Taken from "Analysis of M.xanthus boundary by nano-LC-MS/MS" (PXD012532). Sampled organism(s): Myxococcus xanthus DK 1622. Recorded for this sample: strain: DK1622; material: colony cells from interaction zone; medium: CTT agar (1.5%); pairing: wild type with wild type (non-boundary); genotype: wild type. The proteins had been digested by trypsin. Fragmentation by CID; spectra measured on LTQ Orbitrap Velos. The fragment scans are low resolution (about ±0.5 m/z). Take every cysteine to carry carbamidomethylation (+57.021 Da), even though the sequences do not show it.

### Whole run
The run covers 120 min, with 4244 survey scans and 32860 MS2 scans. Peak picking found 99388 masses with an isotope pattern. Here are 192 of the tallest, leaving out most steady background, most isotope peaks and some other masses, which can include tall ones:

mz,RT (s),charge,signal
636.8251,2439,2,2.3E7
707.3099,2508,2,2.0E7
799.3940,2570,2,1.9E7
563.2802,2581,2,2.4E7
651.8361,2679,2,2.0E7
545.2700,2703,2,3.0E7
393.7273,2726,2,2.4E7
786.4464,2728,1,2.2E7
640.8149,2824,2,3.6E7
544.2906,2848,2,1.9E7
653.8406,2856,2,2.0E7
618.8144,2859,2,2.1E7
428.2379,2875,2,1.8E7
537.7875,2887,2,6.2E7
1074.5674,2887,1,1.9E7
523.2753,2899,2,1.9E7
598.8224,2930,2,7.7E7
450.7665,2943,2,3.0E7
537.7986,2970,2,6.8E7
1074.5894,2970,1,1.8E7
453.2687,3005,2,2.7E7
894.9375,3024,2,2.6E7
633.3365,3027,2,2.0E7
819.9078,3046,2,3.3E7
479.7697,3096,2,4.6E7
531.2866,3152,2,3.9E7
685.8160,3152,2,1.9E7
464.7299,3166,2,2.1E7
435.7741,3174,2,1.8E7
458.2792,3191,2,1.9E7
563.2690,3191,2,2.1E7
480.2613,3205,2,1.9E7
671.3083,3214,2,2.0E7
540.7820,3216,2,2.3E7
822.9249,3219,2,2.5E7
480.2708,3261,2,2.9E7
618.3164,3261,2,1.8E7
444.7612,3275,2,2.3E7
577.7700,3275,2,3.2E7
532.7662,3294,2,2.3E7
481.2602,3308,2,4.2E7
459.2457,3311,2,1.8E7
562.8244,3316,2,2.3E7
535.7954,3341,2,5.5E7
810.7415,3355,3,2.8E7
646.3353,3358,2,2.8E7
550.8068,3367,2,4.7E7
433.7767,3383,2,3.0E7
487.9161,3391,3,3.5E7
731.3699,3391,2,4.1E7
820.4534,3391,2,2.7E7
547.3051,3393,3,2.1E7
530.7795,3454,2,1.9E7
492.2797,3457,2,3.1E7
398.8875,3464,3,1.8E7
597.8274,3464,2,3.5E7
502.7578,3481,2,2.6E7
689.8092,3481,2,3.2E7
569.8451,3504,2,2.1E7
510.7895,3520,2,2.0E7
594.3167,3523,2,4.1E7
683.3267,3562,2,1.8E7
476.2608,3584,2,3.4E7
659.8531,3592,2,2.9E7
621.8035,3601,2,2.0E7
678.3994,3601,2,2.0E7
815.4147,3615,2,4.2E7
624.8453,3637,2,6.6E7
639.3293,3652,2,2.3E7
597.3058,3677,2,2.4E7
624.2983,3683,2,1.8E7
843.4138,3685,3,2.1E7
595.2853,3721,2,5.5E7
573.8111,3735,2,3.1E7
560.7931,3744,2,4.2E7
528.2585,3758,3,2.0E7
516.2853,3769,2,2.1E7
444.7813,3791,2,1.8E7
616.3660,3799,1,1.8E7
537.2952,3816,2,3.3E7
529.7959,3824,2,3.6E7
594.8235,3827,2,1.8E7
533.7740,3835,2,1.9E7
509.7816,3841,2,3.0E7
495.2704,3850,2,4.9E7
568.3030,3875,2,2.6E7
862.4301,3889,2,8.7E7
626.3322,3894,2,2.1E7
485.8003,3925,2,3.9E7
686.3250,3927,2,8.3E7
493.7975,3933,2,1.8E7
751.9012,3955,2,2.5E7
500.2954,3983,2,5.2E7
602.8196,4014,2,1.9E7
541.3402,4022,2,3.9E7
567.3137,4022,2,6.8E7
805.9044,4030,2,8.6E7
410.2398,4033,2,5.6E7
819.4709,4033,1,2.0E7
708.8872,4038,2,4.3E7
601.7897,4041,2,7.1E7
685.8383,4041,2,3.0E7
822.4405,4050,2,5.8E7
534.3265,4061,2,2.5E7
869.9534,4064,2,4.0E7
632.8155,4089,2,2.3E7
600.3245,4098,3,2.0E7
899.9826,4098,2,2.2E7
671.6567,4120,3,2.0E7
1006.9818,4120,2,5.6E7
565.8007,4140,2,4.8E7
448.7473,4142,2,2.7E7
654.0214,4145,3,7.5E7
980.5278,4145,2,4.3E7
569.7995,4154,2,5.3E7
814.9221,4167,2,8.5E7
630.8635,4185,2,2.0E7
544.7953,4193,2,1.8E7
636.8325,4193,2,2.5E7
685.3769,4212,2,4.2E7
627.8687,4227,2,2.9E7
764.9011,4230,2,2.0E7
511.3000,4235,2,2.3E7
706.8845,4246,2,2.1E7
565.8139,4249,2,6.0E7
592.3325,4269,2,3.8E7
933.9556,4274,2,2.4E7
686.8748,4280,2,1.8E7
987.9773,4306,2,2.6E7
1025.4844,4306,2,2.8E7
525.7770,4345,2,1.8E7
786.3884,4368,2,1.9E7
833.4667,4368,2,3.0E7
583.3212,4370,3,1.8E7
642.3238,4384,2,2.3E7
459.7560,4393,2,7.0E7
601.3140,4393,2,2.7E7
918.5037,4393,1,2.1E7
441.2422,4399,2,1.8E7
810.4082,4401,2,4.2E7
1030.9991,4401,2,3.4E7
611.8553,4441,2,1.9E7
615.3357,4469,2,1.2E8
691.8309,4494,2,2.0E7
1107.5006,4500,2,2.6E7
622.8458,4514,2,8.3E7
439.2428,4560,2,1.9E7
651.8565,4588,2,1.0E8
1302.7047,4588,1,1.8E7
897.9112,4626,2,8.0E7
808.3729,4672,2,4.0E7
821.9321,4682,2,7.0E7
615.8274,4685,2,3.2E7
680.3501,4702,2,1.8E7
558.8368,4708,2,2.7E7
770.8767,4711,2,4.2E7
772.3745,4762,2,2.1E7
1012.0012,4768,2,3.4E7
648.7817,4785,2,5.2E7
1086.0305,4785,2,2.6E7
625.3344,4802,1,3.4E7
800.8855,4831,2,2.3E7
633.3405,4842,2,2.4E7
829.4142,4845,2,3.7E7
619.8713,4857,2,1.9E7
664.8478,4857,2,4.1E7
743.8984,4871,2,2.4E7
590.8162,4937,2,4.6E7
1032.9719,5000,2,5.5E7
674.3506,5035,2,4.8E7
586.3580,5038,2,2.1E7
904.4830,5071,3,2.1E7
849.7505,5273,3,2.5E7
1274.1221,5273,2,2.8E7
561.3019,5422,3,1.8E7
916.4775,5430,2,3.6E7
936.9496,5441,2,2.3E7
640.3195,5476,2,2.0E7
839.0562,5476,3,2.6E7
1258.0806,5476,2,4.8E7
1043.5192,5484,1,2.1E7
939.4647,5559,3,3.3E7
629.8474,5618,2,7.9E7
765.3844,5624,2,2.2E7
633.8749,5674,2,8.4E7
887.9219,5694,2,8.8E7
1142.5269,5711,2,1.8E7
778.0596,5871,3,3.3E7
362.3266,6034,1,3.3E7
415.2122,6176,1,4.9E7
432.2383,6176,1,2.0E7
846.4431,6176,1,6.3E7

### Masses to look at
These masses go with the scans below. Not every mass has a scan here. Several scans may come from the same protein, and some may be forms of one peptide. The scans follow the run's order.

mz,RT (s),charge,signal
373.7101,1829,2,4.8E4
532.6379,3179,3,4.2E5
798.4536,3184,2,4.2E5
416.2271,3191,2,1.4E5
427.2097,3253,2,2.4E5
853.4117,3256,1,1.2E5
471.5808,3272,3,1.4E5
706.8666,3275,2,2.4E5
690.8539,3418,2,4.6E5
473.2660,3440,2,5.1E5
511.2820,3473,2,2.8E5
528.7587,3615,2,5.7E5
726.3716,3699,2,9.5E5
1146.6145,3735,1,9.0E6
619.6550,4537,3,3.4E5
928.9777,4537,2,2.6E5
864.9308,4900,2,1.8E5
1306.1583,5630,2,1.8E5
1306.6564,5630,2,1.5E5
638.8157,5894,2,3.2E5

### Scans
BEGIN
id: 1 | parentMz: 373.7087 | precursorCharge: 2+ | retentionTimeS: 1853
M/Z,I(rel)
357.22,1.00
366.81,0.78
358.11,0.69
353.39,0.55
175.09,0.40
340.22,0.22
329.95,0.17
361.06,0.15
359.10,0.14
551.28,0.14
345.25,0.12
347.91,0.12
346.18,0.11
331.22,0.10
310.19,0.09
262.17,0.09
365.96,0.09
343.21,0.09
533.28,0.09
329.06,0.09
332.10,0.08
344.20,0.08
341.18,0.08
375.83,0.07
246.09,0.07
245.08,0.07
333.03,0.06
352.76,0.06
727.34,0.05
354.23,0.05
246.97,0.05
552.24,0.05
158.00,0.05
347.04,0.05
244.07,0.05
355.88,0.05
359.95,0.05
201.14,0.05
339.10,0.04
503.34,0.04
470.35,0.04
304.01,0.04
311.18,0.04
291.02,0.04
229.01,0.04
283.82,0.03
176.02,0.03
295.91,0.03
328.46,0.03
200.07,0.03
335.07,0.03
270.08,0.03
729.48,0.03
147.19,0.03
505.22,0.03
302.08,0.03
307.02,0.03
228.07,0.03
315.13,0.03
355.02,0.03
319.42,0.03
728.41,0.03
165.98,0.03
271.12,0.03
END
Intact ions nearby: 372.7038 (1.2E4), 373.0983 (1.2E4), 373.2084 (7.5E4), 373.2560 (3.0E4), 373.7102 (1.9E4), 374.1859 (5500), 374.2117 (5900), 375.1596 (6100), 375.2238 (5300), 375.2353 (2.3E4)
Match: none found

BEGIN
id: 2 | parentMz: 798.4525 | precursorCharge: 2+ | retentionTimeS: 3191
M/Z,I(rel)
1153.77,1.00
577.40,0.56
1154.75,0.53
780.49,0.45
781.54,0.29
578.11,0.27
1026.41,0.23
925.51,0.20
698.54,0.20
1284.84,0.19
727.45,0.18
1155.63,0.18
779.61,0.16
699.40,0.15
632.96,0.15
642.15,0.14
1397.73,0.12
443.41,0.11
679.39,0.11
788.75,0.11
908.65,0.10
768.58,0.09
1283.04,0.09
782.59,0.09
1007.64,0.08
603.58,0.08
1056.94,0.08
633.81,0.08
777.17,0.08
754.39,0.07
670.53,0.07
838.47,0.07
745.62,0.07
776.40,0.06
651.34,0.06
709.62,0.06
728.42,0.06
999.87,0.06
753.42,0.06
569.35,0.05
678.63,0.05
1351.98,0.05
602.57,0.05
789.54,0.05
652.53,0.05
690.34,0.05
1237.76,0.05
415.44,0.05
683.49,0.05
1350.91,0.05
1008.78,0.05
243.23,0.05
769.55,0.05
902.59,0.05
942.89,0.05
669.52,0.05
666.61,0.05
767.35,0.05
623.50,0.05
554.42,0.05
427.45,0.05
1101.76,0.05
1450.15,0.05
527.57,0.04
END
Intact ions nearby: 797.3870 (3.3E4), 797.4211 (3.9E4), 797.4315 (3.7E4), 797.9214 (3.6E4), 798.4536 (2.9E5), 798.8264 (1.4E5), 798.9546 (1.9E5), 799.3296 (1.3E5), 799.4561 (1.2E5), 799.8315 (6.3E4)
Match: TVLEPGGSKPAAELVK (secure, 99%)
Source protein: Peptidase, M3 (Thimet oligopeptidase) family (MXAN_7104, Q1CWK6)
Fragment matches:
727.45 → y7
999.87 → y10
1153.77 → y12
577.40 → y12(2+)
1283.04 → y13
642.15 → y13(2+)
698.54 → y14(2+)
443.41 → b4
1237.76 → b13
1350.91 → b14
709.62 → y7-H2O
925.51 → y9-NH3
632.96 → y13-H2O(2+)
415.44 → a4
569.35 → a6
728.42 → y7+i
1154.75 → y12+i
1351.98 → b14+i

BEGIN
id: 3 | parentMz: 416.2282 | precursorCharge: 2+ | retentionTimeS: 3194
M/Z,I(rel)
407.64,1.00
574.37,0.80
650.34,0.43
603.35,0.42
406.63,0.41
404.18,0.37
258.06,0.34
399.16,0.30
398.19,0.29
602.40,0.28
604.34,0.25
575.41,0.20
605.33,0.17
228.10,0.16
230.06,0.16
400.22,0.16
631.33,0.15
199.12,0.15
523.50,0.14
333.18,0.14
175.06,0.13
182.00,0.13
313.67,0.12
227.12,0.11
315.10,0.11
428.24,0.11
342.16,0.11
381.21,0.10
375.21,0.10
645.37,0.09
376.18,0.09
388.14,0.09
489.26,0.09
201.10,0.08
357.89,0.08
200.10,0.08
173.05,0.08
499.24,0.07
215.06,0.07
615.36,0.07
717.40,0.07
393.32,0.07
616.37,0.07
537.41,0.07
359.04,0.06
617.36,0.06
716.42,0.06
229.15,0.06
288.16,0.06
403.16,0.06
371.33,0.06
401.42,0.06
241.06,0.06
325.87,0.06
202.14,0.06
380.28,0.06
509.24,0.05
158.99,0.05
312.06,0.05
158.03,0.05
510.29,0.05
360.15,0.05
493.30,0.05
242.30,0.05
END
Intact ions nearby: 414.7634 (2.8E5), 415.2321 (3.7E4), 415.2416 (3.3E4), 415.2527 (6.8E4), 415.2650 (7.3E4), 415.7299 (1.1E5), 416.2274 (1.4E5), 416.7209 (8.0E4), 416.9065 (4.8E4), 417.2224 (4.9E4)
Match: WAGIAGTR (secure, 99%)
Source protein: Peptidase, M3 (Thimet oligopeptidase) family (MXAN_7104, Q1CWK6)
Fragment matches:
175.06 → y1
333.18 → y3
404.18 → y4
574.37 → y6
645.37 → y7
258.06 → b2
315.10 → b3
428.24 → b4
158.03 → y1-NH3
230.06 → a2
407.64 → prec-H2O(2+)
575.41 → y6+i

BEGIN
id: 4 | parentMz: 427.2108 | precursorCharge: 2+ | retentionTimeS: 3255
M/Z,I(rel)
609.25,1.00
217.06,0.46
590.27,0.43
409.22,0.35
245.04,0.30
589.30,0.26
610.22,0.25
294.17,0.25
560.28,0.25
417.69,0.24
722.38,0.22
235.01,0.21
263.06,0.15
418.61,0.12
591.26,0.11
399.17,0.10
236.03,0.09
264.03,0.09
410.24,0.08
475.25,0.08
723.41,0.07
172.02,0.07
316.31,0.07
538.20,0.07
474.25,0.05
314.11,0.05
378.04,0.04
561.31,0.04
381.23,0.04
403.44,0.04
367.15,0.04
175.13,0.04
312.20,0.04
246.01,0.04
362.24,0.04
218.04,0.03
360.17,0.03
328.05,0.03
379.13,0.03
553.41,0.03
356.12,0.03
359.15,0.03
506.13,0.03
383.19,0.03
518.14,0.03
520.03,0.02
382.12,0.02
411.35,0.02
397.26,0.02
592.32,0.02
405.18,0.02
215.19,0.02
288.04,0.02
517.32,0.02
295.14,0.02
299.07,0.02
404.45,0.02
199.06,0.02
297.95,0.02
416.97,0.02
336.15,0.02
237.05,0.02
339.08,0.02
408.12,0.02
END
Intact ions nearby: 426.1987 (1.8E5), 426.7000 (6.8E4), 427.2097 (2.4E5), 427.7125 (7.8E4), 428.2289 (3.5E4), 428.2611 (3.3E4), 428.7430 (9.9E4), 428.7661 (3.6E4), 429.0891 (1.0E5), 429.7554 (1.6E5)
Match: MLAEDFK (secure, 99%)
Source protein: Esterase (MXAN_4392, Q1D458)
Fragment matches:
294.17 → y2
409.22 → y3
538.20 → y4
609.25 → y5
722.38 → y6
245.04 → b2
560.28 → b5
217.06 → a2
410.24 → y3+i
561.31 → b5+i
610.22 → y5+i
723.41 → y6+i

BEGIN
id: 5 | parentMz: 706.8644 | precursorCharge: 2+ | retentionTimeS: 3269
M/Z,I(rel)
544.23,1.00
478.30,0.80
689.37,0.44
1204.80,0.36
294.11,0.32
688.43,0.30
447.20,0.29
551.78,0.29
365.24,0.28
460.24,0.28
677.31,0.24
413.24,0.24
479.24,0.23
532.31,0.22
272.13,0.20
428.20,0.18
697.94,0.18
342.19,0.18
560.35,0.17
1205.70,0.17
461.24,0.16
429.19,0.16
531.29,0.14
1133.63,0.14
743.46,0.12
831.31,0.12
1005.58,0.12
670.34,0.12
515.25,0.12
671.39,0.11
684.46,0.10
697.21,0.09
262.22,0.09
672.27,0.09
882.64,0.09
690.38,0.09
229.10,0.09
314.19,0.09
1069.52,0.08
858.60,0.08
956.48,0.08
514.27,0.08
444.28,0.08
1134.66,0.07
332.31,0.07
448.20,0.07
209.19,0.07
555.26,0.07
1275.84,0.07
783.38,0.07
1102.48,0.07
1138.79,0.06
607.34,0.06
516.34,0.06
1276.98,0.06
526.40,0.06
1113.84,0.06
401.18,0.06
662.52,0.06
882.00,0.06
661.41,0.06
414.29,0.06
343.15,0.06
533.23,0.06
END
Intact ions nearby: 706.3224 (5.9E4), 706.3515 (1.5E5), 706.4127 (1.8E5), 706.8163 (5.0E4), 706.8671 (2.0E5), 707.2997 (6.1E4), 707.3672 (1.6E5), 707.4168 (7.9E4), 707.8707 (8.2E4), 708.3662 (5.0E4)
Match: HAAQFDLVAGQAGK (secure, 99%)
Source protein: Peptidase, M3 (Thimet oligopeptidase) family (MXAN_7104, Q1CWK6)
Fragment matches:
460.24 → y5
531.29 → y6
743.46 → y8
858.60 → y9
1005.58 → y10
1133.63 → y11
1204.80 → y12
209.19 → b2
555.26 → b5
670.34 → b6
783.38 → b7
514.27 → y6-NH3
262.22 → b3-H2O
697.94 → prec-H2O(2+)
1134.66 → y11+i
1205.70 → y12+i

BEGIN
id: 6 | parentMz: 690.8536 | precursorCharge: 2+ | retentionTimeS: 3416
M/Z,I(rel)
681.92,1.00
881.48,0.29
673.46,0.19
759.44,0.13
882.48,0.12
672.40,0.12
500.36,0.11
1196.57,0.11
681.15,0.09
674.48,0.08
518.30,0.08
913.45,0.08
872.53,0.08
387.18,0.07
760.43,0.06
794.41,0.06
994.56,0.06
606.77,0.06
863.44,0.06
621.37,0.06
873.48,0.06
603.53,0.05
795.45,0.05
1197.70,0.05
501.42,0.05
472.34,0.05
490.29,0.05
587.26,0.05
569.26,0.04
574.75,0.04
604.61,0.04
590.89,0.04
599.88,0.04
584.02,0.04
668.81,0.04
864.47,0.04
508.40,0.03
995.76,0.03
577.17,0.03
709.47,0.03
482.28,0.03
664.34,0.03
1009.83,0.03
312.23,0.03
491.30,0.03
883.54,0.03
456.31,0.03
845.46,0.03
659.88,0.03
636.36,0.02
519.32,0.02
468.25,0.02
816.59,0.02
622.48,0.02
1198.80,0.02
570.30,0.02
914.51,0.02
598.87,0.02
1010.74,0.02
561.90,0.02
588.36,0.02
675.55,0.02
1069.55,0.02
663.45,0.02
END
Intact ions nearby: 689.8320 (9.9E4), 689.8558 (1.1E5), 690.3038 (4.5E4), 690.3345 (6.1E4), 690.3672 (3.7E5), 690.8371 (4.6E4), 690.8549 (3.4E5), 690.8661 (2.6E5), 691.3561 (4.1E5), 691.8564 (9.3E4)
Match: IASDISLYNEQK (secure, 99%)
Source protein: Uncharacterized protein (MXAN_3350, Q1D725)
Fragment matches:
518.30 → y4
794.41 → y6
881.48 → y7
994.56 → y8
1196.57 → y10
500.36 → b5
587.26 → b6
663.45 → y5-H2O
664.34 → y5-NH3
482.28 → b5-H2O
569.26 → b6-H2O
845.46 → b8-H2O
472.34 → a5
672.40 → a7
681.92 → prec-H2O(2+)
501.42 → b5+i
519.32 → y4+i
588.36 → b6+i
882.48 → y7+i
995.76 → y8+i
1197.70 → y10+i

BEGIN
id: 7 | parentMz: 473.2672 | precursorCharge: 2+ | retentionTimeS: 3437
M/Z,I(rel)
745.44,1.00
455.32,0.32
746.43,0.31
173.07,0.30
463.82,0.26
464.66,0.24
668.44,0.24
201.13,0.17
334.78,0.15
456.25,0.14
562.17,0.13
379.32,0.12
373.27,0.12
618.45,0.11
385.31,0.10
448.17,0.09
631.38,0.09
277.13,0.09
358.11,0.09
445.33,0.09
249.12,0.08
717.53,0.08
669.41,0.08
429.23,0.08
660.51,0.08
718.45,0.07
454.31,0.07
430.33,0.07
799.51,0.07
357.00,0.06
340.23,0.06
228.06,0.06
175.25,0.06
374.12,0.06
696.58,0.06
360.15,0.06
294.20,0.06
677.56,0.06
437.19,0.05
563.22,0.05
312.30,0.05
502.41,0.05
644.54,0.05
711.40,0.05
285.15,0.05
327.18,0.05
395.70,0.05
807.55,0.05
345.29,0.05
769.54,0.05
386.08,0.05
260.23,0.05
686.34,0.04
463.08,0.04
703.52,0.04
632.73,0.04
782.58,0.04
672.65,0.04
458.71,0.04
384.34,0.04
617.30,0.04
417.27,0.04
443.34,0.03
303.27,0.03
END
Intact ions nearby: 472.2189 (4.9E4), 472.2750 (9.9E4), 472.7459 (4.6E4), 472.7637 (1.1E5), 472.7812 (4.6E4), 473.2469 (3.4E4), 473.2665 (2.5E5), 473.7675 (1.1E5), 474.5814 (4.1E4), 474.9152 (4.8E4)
Match: SLNEELLK (secure, 99%)
Source protein: Peptidase, M3 (Thimet oligopeptidase) family (MXAN_7104, Q1CWK6)
Fragment matches:
260.23 → y2
373.27 → y3
502.41 → y4
631.38 → y5
745.44 → y6
201.13 → b2
686.34 → b6
799.51 → b7
668.44 → b6-H2O
173.07 → a2
746.43 → y6+i

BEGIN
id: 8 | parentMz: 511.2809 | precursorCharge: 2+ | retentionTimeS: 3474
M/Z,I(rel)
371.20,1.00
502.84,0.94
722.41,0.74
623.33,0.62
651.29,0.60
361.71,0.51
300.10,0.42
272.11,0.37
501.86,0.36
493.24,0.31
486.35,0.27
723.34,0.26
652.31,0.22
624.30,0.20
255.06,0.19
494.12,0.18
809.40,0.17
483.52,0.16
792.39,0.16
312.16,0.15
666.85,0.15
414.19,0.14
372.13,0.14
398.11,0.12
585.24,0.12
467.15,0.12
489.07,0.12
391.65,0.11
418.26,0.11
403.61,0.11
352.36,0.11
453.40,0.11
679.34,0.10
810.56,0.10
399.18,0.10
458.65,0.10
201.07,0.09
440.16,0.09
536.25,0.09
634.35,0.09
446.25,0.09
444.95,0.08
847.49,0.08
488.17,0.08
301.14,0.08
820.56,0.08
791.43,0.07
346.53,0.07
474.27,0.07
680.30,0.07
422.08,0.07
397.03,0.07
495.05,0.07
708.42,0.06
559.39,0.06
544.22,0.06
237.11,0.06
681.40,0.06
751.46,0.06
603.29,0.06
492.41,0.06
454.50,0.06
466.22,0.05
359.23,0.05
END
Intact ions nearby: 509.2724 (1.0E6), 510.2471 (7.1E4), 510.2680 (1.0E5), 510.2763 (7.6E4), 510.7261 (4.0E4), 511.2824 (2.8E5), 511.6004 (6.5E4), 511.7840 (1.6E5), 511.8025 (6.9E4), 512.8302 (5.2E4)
Match: WLVHDPVR (secure, 99%)
Source protein: Esterase (MXAN_4392, Q1D458)
Fragment matches:
486.35 → y4
623.33 → y5
312.16 → y5(2+)
722.41 → y6
361.71 → y6(2+)
418.26 → y7(2+)
300.10 → b2
399.18 → b3
536.25 → b4
651.29 → b5
847.49 → b7
272.11 → a2
371.20 → y3 or a3
624.30 → y5+i
652.31 → b5+i
723.34 → y6+i

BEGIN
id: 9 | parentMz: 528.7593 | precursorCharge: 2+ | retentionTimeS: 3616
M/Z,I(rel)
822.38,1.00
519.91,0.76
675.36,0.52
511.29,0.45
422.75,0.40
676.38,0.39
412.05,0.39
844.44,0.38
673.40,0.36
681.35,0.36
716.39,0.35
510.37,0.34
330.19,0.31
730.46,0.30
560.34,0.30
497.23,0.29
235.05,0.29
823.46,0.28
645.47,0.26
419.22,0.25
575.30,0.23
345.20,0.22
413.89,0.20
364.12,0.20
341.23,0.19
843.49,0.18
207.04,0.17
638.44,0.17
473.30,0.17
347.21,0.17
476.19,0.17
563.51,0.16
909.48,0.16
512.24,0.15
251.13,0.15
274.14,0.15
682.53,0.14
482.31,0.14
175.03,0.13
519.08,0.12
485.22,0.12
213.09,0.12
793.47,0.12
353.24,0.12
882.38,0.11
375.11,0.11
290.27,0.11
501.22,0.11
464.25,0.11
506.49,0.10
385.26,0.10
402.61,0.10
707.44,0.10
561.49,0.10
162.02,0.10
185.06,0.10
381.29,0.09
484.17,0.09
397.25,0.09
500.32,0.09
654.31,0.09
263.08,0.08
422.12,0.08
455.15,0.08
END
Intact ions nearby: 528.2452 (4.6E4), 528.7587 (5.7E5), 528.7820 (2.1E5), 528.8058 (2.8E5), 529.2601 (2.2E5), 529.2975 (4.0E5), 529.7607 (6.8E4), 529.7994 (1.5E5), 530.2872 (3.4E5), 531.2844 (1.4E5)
Match: FSFDSQAVR (secure, 99%)
Source protein: Peptidase, M3 (Thimet oligopeptidase) family (MXAN_7104, Q1CWK6)
Fragment matches:
175.03 → y1
274.14 → y2
345.20 → y3
473.30 → y4
560.34 → y5
675.36 → y6
822.38 → y7
412.05 → y7(2+)
909.48 → y8
235.05 → b2
497.23 → b4
882.38 → b8
364.12 → b3-H2O
207.04 → a2
519.91 → prec-H2O(2+)
561.49 → y5+i
823.46 → y7+i

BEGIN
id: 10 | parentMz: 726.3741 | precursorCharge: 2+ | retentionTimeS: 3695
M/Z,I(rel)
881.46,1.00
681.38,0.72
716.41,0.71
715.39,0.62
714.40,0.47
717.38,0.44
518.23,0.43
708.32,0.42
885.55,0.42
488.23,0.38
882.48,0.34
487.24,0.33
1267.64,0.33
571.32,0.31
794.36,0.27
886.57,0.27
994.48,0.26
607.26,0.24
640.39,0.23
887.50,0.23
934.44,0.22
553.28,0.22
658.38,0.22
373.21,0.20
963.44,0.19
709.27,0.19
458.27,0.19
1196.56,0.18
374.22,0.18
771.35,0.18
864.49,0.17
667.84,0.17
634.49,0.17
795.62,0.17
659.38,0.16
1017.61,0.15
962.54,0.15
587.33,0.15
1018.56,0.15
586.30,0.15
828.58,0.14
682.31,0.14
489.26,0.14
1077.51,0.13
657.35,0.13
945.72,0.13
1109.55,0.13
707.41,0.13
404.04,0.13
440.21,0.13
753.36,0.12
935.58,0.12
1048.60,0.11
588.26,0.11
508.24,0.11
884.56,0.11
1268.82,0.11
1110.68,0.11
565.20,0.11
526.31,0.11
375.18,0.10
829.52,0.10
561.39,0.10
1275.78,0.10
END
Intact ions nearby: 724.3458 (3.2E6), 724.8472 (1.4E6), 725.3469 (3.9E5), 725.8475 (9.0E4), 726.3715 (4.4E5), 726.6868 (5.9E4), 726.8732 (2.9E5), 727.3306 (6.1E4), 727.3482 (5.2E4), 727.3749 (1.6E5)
Compared with scan 6, the neutral mass is about 71.04 Da heavier. Recurring here: scan 6's y4, y6, y7, y8 and y10. Shifted by that mass: that scan's b5 to 571.32 (b6 here), b6 to 658.38 (b7 here).
Match: AIASDISLYNEQK (secure, 99%)
Source protein: Uncharacterized protein (MXAN_3350, Q1D725)
Fragment matches:
518.23 → y4
681.38 → y5
794.36 → y6
881.46 → y7
994.48 → y8
1109.55 → y9
1196.56 → y10
1267.64 → y11
634.49 → y11(2+)
458.27 → b5
571.32 → b6
658.38 → b7
771.35 → b8
934.44 → b9
1048.60 → b10
440.21 → b5-H2O
553.28 → b6-H2O
640.39 → b7-H2O
753.36 → b8-H2O
682.31 → y5+i
882.48 → y7+i
935.58 → b9+i
1110.68 → y9+i
1268.82 → y11+i

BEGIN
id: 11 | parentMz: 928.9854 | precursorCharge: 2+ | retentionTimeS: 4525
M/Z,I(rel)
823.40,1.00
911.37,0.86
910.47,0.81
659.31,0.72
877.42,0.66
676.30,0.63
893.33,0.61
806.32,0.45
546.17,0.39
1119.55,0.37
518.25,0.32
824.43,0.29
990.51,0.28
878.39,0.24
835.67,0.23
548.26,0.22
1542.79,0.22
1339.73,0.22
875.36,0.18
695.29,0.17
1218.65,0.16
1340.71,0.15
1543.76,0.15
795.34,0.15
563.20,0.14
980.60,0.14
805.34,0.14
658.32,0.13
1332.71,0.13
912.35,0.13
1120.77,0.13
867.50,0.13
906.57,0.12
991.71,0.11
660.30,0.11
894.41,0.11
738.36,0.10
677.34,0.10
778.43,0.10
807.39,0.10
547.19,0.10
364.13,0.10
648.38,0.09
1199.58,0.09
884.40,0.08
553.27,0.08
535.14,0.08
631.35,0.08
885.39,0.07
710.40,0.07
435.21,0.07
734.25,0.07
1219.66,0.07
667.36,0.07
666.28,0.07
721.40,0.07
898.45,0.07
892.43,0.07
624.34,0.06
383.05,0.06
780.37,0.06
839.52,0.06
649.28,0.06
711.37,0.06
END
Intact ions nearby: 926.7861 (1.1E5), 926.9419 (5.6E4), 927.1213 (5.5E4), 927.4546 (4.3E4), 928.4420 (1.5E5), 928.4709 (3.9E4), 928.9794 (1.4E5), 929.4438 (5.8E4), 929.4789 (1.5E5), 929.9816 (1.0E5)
Match: KGEPLNVELPFDANTGR (secure, 99%)
Source protein: Esterase (MXAN_4392, Q1D458)
Fragment matches:
518.25 → y5
780.37 → y7
877.42 → y8
990.51 → y9
1119.55 → y10
1218.65 → y11
1332.71 → y12
1542.79 → y14
738.36 → b7
867.50 → b8
980.60 → b9
1339.73 → b12
721.40 → b7-NH3
710.40 → a7
839.52 → a8
878.39 → y8+i
991.71 → y9+i
1219.66 → y11+i
1340.71 → b12+i
1543.76 → y14+i

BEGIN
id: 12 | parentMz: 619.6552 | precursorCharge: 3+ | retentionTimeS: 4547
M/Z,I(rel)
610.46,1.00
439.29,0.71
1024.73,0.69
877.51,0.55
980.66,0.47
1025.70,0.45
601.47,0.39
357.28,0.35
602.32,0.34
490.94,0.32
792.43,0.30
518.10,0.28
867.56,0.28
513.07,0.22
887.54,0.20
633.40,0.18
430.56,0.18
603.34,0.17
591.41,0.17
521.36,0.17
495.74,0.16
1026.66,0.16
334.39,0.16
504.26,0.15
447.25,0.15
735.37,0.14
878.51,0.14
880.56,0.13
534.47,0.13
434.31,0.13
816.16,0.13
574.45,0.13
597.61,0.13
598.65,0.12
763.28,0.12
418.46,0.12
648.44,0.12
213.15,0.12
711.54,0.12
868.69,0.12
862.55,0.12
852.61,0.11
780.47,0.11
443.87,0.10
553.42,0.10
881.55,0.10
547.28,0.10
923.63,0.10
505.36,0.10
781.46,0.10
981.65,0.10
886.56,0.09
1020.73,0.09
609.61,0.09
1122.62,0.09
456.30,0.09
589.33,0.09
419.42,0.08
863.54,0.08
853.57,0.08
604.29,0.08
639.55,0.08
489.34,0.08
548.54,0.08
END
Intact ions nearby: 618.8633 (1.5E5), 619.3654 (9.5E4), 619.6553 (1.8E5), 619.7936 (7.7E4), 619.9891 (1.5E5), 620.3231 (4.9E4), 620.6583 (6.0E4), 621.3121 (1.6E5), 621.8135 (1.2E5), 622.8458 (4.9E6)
Same neutral mass as scan 11, in a different charge state and at about the same time. Recurring here: scan 11's b8, b9, y7 and y8.
Match: KGEPLNVELPFDANTGR (secure, 99%)
Source protein: Esterase (MXAN_4392, Q1D458)
Fragment matches:
447.25 → y4
633.40 → y6
780.47 → y7
877.51 → y8
439.29 → y8(2+)
495.74 → y9(2+)
639.55 → b6
867.56 → b8
434.31 → b8(2+)
980.66 → b9
490.94 → b9(2+)
868.69 → b8+i
878.51 → y8+i
981.65 → b9+i

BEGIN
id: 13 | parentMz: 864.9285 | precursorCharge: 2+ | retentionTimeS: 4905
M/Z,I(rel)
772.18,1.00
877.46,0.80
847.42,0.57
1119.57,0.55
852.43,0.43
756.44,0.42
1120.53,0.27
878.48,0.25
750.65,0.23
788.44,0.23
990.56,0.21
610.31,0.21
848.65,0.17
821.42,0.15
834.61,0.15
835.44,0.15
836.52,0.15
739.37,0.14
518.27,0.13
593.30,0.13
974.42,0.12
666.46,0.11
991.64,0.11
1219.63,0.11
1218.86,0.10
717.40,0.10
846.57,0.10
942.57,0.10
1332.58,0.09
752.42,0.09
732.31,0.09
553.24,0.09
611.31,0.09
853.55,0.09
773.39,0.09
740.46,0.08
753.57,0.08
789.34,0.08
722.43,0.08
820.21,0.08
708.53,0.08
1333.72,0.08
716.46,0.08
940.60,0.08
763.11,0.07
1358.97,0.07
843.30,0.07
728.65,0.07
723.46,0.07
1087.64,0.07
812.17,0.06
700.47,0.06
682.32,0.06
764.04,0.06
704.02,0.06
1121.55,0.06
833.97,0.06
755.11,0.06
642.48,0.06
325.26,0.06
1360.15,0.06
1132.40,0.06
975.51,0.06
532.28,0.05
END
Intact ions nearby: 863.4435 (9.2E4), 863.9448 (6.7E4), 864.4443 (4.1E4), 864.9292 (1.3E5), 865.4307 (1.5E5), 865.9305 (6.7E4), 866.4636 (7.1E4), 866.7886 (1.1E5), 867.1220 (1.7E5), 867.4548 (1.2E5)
Relative to scan 12, this peptide measures about 128.10 Da lighter. The peaks in common include scan 12's y8. Shifted by that mass: that scan's b8 to 739.37 (b7 here), b9 to 852.43 (b8 here).
Match: GEPLNVELPFDANTGR (secure, 99%)
Source protein: Esterase (MXAN_4392, Q1D458)
Fragment matches:
518.27 → y5
877.46 → y8
990.56 → y9
1119.57 → y10
1332.58 → y12
772.18 → y14(2+)
610.31 → b6
739.37 → b7
852.43 → b8
593.30 → b6-NH3
722.43 → b7-NH3
611.31 → b6+i
740.46 → b7+i
853.55 → b8+i
878.48 → y8+i
991.64 → y9+i
1120.53 → y10+i
1333.72 → y12+i

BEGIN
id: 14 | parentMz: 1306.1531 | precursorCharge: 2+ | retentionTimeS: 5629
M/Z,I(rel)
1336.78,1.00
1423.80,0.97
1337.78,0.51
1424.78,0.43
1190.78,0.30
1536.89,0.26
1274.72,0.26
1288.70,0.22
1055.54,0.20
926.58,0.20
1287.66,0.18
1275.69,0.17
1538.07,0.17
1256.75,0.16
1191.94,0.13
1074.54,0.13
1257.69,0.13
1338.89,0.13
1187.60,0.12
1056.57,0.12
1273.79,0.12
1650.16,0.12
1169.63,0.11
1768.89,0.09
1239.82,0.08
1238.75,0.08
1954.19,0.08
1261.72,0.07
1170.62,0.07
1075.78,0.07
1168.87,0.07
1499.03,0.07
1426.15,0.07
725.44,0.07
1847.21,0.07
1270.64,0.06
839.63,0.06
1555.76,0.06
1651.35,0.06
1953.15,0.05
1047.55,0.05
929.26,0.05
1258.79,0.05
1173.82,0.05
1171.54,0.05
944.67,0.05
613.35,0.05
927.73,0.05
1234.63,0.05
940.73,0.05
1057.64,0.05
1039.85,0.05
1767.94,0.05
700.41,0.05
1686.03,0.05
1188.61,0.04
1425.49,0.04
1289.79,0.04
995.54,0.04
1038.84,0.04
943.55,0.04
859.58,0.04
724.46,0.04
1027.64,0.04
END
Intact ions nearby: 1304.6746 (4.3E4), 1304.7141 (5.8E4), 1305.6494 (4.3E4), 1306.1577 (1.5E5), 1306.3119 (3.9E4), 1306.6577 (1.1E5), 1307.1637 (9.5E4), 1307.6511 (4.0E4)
Match: MNGLLESSELLSPALESNPLGDPAR picked at isotope +1 (probable, 85%) / other (outside chance, 15%)
Source protein: Esterase (MXAN_4392, Q1D458)
Fragment matches:
725.44 → y7
839.63 → y8
926.58 → y9
1055.54 → y10
1168.87 → y11
1239.82 → y12
1336.78 → y13
1423.80 → y14
1536.89 → y15
1650.16 → y16
1953.15 → y19
1074.54 → b10
1187.60 → b11
1274.72 → b12
1555.76 → b15
943.55 → b9-H2O
1169.63 → b11-H2O
1256.75 → b12-H2O
927.73 → y9+i
1188.61 → b11+i
1275.69 → b12+i
1337.78 → y13+i
1424.78 → y14+i
1538.07 → y15+i
1651.35 → y16+i
1954.19 → y19+i

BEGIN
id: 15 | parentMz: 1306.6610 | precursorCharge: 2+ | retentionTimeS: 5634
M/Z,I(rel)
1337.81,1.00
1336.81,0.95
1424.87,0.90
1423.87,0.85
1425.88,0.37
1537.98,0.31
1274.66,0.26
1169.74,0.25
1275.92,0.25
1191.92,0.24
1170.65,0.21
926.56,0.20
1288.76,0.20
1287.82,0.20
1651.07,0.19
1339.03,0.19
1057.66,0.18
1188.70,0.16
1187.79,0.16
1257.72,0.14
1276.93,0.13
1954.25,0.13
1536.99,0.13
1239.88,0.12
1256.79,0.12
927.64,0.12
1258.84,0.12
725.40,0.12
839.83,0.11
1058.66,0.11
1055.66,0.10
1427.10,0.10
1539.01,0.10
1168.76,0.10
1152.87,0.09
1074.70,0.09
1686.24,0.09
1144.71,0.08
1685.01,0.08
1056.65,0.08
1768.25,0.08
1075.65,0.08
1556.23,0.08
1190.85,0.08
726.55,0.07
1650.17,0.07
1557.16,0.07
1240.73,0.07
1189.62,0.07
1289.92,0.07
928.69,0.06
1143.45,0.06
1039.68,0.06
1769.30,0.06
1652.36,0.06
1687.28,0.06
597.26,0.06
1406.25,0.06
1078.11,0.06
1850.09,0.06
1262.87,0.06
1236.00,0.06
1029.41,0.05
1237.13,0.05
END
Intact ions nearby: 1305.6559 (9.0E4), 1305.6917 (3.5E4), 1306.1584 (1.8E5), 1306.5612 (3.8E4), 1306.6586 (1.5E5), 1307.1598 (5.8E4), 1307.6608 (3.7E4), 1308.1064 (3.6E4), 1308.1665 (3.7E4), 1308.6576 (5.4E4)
Match: MNGLLESSELLSPALESNPLGDPAR picked at isotope +2 (probable, 85%) / other (outside chance, 15%)
Source protein: Esterase (MXAN_4392, Q1D458)
Fragment matches:
725.40 → y7
926.56 → y9
1055.66 → y10
1168.76 → y11
1239.88 → y12
1336.81 → y13
1423.87 → y14
1536.99 → y15
1650.17 → y16
1074.70 → b10
1187.79 → b11
1274.66 → b12
1685.01 → b16
1057.66 → b10-NH3
1169.74 → b11-H2O
1256.79 → b12-H2O
1257.72 → b12-NH3
1424.87 → b14-H2O
1537.98 → b15-H2O
927.64 → y9+i
1058.66 → b10-NH3+i
1240.73 → y12+i
1258.84 → b12-NH3+i
1337.81 → y13+i
1425.88 → b14-H2O+i

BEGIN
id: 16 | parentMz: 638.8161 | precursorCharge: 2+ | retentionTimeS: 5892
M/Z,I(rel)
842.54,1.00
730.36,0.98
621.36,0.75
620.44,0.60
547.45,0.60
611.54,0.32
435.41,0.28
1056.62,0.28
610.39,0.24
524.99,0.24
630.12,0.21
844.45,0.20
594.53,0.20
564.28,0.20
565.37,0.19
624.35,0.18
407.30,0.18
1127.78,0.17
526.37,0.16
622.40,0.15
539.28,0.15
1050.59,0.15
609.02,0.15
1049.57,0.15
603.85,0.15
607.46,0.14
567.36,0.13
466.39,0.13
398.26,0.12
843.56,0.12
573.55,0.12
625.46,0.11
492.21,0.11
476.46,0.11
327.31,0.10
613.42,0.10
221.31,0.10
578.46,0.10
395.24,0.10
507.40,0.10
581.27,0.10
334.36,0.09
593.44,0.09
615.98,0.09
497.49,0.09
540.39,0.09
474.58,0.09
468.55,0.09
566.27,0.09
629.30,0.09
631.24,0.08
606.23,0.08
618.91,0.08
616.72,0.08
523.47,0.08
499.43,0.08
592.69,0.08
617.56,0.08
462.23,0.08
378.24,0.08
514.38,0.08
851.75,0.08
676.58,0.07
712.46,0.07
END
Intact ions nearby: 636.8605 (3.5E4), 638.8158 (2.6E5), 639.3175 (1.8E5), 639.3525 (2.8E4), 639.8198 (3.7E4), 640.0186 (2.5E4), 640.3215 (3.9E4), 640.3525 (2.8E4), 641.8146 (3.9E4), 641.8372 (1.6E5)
Match: GDDFPVVNVLAM (secure, 99%)
Source protein: Esterase (MXAN_4392, Q1D458)
Fragment matches:
221.31 → y2
334.36 → y3
547.45 → y5
842.54 → y8
435.41 → b4
730.36 → b7
844.45 → b8
1056.62 → b10
1127.78 → b11
514.38 → b5-H2O
613.42 → b6-H2O
712.46 → b7-H2O
407.30 → a4
630.12 → prec-H2O(2+)
843.56 → y8+i

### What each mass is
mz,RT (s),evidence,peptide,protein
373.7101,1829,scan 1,no label,-
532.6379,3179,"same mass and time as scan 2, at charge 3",TVLEPGGSKPAAELVK,"Peptidase, M3 (Thimet oligopeptidase) family (Q1CWK6)"
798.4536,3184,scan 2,TVLEPGGSKPAAELVK,"Peptidase, M3 (Thimet oligopeptidase) family (Q1CWK6)"
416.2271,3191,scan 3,WAGIAGTR,"Peptidase, M3 (Thimet oligopeptidase) family (Q1CWK6)"
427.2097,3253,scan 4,MLAEDFK,Esterase (Q1D458)
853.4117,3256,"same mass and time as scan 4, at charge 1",MLAEDFK,Esterase (Q1D458)
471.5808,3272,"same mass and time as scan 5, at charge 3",HAAQFDLVAGQAGK,"Peptidase, M3 (Thimet oligopeptidase) family (Q1CWK6)"
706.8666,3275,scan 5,HAAQFDLVAGQAGK,"Peptidase, M3 (Thimet oligopeptidase) family (Q1CWK6)"
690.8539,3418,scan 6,IASDISLYNEQK,Uncharacterized protein (Q1D725)
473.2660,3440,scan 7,SLNEELLK,"Peptidase, M3 (Thimet oligopeptidase) family (Q1CWK6)"
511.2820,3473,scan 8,WLVHDPVR,Esterase (Q1D458)
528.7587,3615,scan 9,FSFDSQAVR,"Peptidase, M3 (Thimet oligopeptidase) family (Q1CWK6)"
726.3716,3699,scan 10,AIASDISLYNEQK,Uncharacterized protein (Q1D725)
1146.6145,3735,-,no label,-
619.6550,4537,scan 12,KGEPLNVELPFDANTGR,Esterase (Q1D458)
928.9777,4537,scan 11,KGEPLNVELPFDANTGR,Esterase (Q1D458)
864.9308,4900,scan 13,GEPLNVELPFDANTGR,Esterase (Q1D458)
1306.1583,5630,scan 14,MNGLLESSELLSPALESNPLGDPAR picked at isotope +1,Esterase (Q1D458)
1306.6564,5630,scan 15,MNGLLESSELLSPALESNPLGDPAR picked at isotope +2,Esterase (Q1D458)
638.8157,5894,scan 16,GDDFPVVNVLAM,Esterase (Q1D458)

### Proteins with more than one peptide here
- Scans 2, 3, 5, 7 and 9: 5 peptides of Peptidase, M3 (Thimet oligopeptidase) family (MXAN_7104, Q1CWK6). These scans cover residues 145-152, 323-331, 396-409, 453-460 and 610-625 of its 644 residues.
- Scans 4, 8, 11, 12, 13, 14, 15 and 16: 6 peptides of Esterase (MXAN_4392, Q1D458). These scans cover residues 1-25, 209-220, 228-244, 253-260 and 293-299 of its 335 residues.
- Scans 6 and 10: 2 peptides of Uncharacterized protein (MXAN_3350, Q1D725). These scans cover residues 15-27 of its 87 residues.